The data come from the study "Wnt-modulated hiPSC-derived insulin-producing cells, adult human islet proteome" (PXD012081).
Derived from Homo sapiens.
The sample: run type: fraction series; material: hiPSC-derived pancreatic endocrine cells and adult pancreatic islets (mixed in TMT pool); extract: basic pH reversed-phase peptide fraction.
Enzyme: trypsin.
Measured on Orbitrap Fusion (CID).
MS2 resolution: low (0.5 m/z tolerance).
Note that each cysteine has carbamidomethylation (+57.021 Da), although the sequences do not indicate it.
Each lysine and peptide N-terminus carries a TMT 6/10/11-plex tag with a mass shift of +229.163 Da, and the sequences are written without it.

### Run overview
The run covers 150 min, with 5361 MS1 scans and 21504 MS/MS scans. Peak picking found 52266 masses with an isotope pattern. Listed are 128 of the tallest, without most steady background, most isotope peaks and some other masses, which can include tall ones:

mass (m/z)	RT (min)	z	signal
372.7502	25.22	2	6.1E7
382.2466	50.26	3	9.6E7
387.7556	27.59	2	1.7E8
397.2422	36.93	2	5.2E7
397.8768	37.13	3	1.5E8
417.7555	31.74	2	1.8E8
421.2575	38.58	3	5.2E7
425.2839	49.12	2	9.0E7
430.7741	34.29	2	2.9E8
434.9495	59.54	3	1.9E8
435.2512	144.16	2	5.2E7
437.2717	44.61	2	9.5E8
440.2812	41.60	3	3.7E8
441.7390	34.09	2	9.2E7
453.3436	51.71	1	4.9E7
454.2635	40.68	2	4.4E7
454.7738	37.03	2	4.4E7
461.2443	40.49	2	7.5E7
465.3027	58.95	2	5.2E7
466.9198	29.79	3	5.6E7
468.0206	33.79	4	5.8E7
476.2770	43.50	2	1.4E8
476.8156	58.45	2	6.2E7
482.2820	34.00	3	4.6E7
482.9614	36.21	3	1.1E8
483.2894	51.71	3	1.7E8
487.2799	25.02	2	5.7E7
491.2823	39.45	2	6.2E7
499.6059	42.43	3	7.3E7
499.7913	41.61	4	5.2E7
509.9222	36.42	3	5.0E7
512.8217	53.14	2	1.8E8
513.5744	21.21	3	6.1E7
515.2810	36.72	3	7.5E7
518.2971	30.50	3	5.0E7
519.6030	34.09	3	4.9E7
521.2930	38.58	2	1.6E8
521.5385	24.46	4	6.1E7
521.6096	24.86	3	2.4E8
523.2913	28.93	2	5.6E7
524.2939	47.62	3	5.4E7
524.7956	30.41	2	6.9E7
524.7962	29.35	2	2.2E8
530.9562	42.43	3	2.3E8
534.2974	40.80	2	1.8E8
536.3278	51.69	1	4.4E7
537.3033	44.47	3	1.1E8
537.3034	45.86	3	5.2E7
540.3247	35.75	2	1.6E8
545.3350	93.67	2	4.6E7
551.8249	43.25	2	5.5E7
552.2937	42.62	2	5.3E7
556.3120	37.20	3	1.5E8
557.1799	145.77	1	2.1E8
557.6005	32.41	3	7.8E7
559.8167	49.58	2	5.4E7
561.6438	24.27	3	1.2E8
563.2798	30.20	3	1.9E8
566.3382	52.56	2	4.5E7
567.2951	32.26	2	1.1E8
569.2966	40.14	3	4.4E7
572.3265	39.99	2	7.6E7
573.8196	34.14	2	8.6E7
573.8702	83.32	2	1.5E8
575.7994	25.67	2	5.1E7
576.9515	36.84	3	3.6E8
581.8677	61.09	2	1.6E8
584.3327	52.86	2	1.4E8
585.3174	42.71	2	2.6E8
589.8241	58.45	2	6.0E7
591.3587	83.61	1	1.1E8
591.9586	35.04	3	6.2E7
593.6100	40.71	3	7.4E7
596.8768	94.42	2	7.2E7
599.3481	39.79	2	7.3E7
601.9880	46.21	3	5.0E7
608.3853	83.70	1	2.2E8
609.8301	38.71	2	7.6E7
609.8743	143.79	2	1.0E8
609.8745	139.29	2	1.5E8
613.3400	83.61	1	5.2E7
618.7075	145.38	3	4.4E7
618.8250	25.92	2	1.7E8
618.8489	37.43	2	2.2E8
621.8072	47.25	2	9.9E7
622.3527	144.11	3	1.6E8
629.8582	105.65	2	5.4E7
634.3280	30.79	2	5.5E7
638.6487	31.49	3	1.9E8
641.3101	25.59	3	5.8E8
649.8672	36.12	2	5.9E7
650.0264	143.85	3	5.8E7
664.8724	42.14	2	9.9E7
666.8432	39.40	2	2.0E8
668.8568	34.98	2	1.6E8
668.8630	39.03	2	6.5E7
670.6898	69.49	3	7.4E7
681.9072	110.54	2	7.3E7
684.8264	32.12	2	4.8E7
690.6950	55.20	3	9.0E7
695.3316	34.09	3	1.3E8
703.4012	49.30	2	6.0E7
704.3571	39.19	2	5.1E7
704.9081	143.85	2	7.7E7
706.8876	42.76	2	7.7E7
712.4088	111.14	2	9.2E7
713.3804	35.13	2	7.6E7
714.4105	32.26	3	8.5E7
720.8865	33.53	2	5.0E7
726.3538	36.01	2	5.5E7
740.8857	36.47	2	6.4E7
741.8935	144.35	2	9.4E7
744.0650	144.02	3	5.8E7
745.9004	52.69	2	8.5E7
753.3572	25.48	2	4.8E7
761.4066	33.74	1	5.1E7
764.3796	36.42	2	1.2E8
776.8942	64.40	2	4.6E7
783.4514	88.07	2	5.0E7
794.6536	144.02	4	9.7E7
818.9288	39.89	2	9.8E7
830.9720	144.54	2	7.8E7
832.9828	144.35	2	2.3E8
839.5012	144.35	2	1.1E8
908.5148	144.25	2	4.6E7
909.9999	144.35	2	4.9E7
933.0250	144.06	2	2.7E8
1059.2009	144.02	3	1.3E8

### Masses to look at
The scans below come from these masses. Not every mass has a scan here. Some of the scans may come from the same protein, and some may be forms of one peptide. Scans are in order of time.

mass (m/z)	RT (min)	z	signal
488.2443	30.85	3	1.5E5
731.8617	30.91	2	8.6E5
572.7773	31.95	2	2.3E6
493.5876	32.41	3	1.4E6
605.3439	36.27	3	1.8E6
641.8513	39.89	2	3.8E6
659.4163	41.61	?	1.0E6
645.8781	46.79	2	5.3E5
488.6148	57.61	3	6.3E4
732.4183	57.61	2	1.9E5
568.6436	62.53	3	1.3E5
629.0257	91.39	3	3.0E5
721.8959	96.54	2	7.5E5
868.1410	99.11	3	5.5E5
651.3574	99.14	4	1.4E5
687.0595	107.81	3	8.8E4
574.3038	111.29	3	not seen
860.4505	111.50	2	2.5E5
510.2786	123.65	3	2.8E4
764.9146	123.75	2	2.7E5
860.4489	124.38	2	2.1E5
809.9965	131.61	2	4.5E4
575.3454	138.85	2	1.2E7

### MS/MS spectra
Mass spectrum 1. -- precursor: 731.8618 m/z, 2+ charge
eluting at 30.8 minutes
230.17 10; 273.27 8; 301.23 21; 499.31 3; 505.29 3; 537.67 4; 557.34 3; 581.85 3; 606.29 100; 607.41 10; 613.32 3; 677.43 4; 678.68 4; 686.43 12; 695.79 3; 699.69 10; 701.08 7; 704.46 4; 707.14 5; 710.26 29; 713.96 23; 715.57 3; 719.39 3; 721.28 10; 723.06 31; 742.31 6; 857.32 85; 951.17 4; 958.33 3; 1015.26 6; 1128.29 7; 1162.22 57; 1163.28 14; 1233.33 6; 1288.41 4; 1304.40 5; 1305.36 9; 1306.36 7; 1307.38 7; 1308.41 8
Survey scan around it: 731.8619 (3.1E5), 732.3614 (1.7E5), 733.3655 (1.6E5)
Assigned peaks: y4 = 505.29, y5 +T = 606.29, y6 +D = 721.28, y8 +TE = 951.17, y10 +PN = 1162.22, y10^2 = 581.85, b1 +A = 301.23, b4 +PNT = 613.32, b5 +E = 742.31, b6 +D = 857.32, b7 +T = 958.33, b8 +G = 1015.26, b10 +LC = 1288.41, a1 = 273.27, precursor-18^2 = 723.06, y5+i = 607.41, y10+i = 1163.28
Peptide call: APNTEDTGLCR (almost certain)

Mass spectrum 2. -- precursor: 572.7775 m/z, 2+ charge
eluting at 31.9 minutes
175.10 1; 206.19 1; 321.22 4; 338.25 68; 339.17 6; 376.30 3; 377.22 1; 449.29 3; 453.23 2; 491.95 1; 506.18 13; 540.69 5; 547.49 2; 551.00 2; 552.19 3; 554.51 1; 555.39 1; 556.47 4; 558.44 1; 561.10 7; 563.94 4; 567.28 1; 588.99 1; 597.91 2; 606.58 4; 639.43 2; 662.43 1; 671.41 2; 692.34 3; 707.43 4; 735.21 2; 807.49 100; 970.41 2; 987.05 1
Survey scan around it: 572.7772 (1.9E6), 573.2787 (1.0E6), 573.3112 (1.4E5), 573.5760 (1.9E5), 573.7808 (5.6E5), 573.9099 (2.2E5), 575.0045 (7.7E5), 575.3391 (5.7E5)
Assigned peaks: y2 +YR = 338.25, y3 +D = 453.23, b2 +FE = 506.18, b4 +GE = 692.34, b5 +D = 807.49, y2-17 = 321.22, precursor-18^2 = 563.94
Peptide call: FEGEDYR (almost certain)

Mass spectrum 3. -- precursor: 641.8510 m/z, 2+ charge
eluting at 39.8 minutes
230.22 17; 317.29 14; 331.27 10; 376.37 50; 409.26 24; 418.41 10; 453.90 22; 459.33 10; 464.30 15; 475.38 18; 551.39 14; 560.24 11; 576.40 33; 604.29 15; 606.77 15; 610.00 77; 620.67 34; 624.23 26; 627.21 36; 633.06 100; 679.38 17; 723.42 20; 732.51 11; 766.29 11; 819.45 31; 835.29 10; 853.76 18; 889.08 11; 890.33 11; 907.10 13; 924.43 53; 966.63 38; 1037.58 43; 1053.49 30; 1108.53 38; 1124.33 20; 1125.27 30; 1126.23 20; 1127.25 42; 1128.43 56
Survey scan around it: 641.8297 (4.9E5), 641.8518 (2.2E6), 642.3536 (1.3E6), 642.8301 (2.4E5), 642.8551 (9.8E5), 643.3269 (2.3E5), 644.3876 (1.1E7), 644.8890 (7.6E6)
Assigned peaks: y6 = 604.29, y7 +Q = 732.51, y8 +S = 819.45, y9 +F = 966.63, b1 +S = 317.29, b2 +F = 464.30, b3 +S = 551.39, b4 +Q = 679.38, b5 +S = 766.29, b7 +SA = 924.43, b8 +L = 1037.58, b9 +A = 1108.53, precursor-18^2 = 633.06
Peptide call: SFSQSSALAR (almost certain)

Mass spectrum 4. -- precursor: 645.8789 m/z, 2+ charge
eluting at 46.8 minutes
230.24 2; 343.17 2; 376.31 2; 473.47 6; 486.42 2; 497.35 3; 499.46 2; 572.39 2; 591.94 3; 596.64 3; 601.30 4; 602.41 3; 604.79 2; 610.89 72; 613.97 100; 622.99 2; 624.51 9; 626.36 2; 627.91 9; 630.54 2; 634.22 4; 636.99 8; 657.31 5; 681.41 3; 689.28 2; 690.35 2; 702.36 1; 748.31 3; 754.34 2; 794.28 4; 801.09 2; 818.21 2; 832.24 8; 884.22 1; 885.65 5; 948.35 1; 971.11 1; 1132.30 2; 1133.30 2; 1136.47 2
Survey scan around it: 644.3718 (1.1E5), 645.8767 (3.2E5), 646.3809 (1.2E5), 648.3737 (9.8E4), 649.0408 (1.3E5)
Assigned peaks: y1 +K = 376.31, y2 +P = 473.47, y4 +GA = 601.30, b4 = 690.35, b6 +GA = 818.21, precursor-18^2 = 636.99
Peptide call: LM(ox)AEGAPK (highly likely)

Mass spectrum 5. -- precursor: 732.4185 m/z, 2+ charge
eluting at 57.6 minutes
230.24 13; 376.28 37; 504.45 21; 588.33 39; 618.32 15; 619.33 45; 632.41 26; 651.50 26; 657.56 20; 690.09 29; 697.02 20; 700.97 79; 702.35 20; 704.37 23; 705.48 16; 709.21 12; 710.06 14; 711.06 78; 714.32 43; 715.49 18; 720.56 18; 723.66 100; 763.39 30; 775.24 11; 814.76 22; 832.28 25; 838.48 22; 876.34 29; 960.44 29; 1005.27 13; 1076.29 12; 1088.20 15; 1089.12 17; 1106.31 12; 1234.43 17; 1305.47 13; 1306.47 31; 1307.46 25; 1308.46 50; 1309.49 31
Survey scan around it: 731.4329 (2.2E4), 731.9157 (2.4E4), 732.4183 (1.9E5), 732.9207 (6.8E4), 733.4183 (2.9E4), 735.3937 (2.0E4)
Assigned peaks: y1 +K = 376.28, y2 +Q = 504.45, y3 +Q = 632.41, y4 +M = 763.39, y5 +L = 876.34, b4 = 588.33, b6 +LM = 832.28, b7 +Q = 960.44, precursor-18^2 = 723.66
Peptide call: GTAELMQQK (almost certain)

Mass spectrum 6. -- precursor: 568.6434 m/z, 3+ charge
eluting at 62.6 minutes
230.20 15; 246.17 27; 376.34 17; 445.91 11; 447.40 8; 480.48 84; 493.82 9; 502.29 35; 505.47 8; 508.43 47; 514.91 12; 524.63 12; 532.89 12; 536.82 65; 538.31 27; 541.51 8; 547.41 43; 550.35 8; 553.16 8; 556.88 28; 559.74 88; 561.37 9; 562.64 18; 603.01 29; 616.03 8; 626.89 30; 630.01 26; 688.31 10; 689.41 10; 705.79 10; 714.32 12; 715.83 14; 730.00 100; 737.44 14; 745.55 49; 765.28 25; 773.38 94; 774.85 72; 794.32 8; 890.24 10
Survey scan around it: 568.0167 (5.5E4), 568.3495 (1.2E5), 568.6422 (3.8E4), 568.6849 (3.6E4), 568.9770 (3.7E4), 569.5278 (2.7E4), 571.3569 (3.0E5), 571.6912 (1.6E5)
Assigned peaks: no ion series assigned
Peptide call: none found

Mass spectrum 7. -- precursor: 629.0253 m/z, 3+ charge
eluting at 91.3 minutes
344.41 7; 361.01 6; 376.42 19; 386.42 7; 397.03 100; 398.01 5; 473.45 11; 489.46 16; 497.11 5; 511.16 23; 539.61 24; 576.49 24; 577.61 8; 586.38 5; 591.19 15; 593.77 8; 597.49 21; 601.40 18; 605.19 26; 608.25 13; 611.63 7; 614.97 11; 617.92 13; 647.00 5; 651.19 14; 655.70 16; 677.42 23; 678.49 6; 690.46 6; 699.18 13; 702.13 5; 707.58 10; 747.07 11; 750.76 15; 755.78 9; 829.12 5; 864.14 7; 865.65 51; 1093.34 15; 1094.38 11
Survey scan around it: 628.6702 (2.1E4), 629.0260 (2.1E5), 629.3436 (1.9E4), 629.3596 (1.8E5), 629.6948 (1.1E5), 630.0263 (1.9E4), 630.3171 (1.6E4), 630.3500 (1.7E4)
Assigned peaks: y1 +K = 376.42, y2 +L = 489.46, y3 +S = 576.49, y6 +GMT = 865.65, y11^2 = 702.13, y12^2 +P = 750.76, b1 +R = 386.42, b5^2 = 397.03, b7^2 +VE = 511.16, b8^2 +G = 539.61, b10^2 +MT = 655.70, b11^2 +S = 699.18, b12^2 +L = 755.78, y9^2 or b9^2 = 605.19, b4 or y4 = 677.42, y3+i = 577.61
Peptide call: RPPPDVEGMTSLK (almost certain)

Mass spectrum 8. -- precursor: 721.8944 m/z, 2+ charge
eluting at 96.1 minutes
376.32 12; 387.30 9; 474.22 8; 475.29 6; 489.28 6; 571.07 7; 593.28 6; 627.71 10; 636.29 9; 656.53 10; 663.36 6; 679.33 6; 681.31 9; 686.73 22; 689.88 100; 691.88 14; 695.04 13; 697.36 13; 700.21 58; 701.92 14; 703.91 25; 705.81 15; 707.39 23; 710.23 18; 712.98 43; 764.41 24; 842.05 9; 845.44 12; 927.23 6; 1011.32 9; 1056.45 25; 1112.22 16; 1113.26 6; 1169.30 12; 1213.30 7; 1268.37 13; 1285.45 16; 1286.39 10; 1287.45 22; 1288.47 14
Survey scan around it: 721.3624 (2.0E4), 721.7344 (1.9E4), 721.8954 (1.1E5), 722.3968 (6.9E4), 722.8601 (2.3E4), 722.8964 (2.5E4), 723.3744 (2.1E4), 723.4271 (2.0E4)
Assigned peaks: y5 = 679.33, y8 +GFQ = 1011.32, y9 +T = 1112.22, b3 +TTG = 489.28, b4 +F = 636.29, b5 +Q = 764.41, b6 +Y = 927.23, b7 +E = 1056.45, b8 +L = 1169.30, b9 +V = 1268.37, precursor-18^2 = 712.98, y9+i = 1113.26
Peptide call: TTGFQYELVR (almost certain)

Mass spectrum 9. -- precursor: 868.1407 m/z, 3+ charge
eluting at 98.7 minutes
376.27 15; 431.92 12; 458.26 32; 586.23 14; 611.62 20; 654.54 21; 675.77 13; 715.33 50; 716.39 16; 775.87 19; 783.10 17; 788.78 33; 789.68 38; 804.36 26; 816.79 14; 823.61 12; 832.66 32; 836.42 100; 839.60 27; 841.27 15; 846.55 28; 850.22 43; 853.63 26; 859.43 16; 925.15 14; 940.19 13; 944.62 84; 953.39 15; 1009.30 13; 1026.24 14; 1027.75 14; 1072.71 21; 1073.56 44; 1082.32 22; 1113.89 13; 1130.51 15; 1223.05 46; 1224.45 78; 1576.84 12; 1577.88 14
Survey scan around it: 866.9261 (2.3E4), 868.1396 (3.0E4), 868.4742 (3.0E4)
Assigned peaks: y1 +K = 376.27, y3^2 +KE = 431.92, y6^2 +TEE = 611.62, y7^2 +E = 675.77, y9 +PE = 1576.84, y9^2 = 788.78, y10^2 +T = 839.60, y12^2 +PL = 944.62, y13^2 +E = 1009.30, y15^2 +GA = 1073.56, y16^2 +D = 1130.51, b2 +ID = 458.26, b4 +GA = 586.23, b5 +E = 715.33, b16^2 = 1113.89, b5+i = 716.39, y9+i = 1577.88
Peptide call: IDGAEPLTPEETEEKEK (almost certain)

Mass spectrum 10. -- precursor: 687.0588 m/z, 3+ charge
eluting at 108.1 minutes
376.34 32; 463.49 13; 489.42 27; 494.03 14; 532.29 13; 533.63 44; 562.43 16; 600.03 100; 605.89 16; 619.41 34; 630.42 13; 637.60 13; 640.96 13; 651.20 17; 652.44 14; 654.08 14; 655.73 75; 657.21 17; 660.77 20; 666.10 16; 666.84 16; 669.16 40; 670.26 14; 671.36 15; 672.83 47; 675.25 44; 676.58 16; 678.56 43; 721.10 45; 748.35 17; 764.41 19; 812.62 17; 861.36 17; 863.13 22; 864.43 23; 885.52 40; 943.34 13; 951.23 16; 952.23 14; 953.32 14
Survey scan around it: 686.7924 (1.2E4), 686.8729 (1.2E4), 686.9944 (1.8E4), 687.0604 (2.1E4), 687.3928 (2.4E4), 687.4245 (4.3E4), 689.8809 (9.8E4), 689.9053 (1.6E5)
Assigned peaks: y1 +K = 376.34, y3 +GV = 532.29, y4 +S = 619.41, y5 +E = 748.35, y6 +L = 861.36, b6 = 885.52, b7^2 +T = 494.03, b9^2 +PD = 600.03, b11^2 +LE = 721.10, b12^2 +S = 764.41
Peptide call: SRAPMITPDLESGVK (almost certain)

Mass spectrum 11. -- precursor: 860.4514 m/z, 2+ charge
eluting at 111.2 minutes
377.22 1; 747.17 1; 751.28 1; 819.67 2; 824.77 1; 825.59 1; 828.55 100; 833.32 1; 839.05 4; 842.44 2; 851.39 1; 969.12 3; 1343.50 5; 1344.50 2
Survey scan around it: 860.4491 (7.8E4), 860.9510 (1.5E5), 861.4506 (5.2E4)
Assigned peaks: y12 = 1343.50, b1 +M(ox) = 377.22, y12+i = 1344.50
Peptide call: M(ox)PACNIMLLGAQR (about even)

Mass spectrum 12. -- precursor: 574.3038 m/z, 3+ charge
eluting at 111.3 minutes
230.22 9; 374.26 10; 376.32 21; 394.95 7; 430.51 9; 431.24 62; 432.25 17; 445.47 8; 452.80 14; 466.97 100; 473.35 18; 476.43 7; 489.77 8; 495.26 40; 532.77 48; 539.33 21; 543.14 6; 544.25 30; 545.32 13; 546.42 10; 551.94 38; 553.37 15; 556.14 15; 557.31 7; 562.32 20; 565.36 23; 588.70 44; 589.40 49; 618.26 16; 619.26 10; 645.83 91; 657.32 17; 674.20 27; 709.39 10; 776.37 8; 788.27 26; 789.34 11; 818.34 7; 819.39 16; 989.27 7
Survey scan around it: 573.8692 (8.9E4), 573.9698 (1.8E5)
Assigned peaks: y3 +AQR = 374.26, y4 +G = 431.24, y5 +L = 544.25, y6 +L = 657.32, y7^2 +M = 394.95, b5 = 819.39, b6^2 +I = 466.97, b9^2 +MLL = 645.83, b10^2 +G = 674.20, b11^2 +A = 709.39, b8^2 or y10^2 = 588.70, y4+i = 432.25
Peptide call: M(ox)PACNIMLLGAQR selected as M+1 (more likely than not); else MP(ox)ACNIMLLGAQR selected as M+1 (less likely)
The doubt is over which residue is modified.

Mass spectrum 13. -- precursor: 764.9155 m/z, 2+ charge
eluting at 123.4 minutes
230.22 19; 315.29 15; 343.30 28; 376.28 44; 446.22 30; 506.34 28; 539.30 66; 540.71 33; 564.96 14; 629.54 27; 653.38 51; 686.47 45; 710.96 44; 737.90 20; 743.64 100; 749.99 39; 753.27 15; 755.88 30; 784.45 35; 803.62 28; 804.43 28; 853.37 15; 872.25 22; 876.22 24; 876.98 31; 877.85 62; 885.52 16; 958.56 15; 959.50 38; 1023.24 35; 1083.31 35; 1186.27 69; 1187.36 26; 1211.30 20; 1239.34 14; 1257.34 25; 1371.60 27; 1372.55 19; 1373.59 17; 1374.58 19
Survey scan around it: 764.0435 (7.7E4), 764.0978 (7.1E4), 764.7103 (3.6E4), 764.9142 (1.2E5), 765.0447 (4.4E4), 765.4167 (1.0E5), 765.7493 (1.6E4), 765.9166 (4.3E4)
Assigned peaks: y4 = 446.22, y8 = 876.22, y9 +F = 1023.24, y10 +Y = 1186.27, b1 +I = 343.30, b2 +Y = 506.34, b3 +F = 653.38, b5 +LS = 853.37, b7 +TE = 1083.31, b9 +SS = 1257.34, b9-18 = 1239.34, a1 = 315.29, precursor-18^2 = 755.88, y10+i = 1187.36
Peptide call: IYFLSTESSPR (almost certain)

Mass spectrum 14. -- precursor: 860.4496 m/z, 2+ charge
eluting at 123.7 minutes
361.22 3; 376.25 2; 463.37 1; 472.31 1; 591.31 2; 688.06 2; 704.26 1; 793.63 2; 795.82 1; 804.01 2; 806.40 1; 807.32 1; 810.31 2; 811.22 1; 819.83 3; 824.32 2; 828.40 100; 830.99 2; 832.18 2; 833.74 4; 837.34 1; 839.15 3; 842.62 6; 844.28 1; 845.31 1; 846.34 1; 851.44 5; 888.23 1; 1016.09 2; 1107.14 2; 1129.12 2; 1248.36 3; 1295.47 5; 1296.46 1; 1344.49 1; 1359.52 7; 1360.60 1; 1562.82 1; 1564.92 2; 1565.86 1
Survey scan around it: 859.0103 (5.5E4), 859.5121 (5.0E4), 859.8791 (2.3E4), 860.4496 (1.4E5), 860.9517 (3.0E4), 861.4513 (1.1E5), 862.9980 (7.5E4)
Assigned peaks: y12 = 1359.52, b1 +M = 361.22, precursor-18^2 = 851.44, y12+i = 1360.60
Peptide call: MPACNIM(ox)LLGAQR (about even)

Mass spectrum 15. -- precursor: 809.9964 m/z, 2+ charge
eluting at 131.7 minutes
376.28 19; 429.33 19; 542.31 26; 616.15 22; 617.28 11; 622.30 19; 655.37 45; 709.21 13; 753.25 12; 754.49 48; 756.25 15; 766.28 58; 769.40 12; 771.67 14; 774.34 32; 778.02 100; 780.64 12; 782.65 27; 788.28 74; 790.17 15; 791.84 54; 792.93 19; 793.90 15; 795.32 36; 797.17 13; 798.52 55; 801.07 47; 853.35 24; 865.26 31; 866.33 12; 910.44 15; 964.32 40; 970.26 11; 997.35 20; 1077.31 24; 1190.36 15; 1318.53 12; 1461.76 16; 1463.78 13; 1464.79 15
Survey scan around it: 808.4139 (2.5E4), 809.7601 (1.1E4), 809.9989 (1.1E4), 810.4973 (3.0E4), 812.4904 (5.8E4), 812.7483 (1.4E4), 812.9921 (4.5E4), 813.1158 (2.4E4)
Assigned peaks: y6 = 622.30, y7 +S = 709.21, y8 +G = 766.28, y9 +V = 865.26, y10 +V = 964.32, y12 +LL = 1190.36, y13 +Q = 1318.53, b2 +AQ = 429.33, b3 +L = 542.31, b4 +L = 655.37, b5 +V = 754.49, b6 +V = 853.35, b7 +G = 910.44, b8 +S = 997.35, precursor-18^2 = 801.07, y9+i = 866.33
Peptide call: AQLLVVGSPGPVPR (almost certain)

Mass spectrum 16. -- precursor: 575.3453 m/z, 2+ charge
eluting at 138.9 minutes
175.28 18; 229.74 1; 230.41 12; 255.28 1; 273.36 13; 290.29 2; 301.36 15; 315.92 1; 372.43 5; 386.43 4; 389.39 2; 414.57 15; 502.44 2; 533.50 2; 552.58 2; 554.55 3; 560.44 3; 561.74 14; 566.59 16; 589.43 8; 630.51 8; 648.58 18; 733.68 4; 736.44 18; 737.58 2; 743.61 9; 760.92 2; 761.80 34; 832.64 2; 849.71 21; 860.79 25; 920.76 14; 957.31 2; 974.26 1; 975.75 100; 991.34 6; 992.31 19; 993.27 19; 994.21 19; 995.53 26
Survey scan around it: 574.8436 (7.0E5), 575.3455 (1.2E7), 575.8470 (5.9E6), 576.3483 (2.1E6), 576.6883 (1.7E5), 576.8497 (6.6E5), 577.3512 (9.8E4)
Assigned peaks: y1 +R = 175.28, y2 +D = 290.29, y3 +V = 389.39, y4 +L = 502.44, y5 +S = 589.43, y6 +F = 736.44, y7 +L = 849.71, b1 +A = 301.36, b2 +L = 414.57, b3 +F = 561.74, b4 +S = 648.58, b5 +L = 761.80, b6 +V = 860.79, b7 +D = 975.75, y3-17 = 372.43, b4-18 = 630.51, b5-18 = 743.61, a1 = 273.36, a2 = 386.43, a3 = 533.50, a5 = 733.68, precursor-18^2 = 566.59, y6+i = 737.58
Peptide call: ALFSLVDR (almost certain)

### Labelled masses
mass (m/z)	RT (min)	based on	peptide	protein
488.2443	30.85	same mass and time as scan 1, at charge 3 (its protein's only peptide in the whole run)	APNTEDTGLCR	AP5S1 (rests on one peptide)
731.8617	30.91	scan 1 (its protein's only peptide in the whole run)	APNTEDTGLCR	AP5S1 (rests on one peptide)
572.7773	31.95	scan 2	FEGEDYR	SMARCA1 (or a close relative)
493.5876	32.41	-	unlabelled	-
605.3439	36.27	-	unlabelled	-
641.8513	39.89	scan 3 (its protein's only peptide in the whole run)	SFSQSSALAR	ZNF316 (rests on one peptide)
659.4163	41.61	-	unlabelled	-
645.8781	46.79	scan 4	LM(ox)AEGAPK	L1CAM
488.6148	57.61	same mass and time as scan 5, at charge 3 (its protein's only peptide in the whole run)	GTAELMQQK	BHMT (rests on one peptide)
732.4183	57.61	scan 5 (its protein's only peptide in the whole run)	GTAELMQQK	BHMT (rests on one peptide)
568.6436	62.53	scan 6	unlabelled	-
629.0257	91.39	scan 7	RPPPDVEGMTSLK	SRSF2
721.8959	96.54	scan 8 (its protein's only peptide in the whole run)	TTGFQYELVR	METRNL (rests on one peptide)
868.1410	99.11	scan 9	IDGAEPLTPEETEEKEK	SMARCA1
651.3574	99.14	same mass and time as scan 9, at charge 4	IDGAEPLTPEETEEKEK	SMARCA1
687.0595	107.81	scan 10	SRAPMITPDLESGVK	PLXNA2
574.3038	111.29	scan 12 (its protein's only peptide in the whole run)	M(ox)PACNIMLLGAQR selected as M+1 (site uncertain)	PRPF31 (rests on one peptide)
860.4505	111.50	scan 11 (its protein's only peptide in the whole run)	M(ox)PACNIMLLGAQR (uncertain)	PRPF31, if the peptide is right (rests on one peptide)
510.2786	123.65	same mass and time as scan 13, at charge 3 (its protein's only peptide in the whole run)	IYFLSTESSPR	DPP10 (rests on one peptide)
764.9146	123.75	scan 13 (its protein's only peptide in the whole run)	IYFLSTESSPR	DPP10 (rests on one peptide)
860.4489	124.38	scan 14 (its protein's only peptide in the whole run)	MPACNIM(ox)LLGAQR (uncertain)	PRPF31, if the peptide is right (rests on one peptide)
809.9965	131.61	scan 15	AQLLVVGSPGPVPR	L1CAM
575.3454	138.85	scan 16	ALFSLVDR	NPR3

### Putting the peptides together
- Scans 2 and 9: 2 peptides of SWI/SNF-related matrix-associated actin-dependent regulator of chromatin subfamily A member 1 (SMARCA1, P28370). These scans cover residues 717-723 and 823-839 of its 1042 residues. 1 of the peptides could also come from a close relative.
- Scans 4 and 15: 2 peptides of Neural cell adhesion molecule L1 (L1CAM, P32004). These scans cover residues 130-137 and 604-617 of its 1257 residues.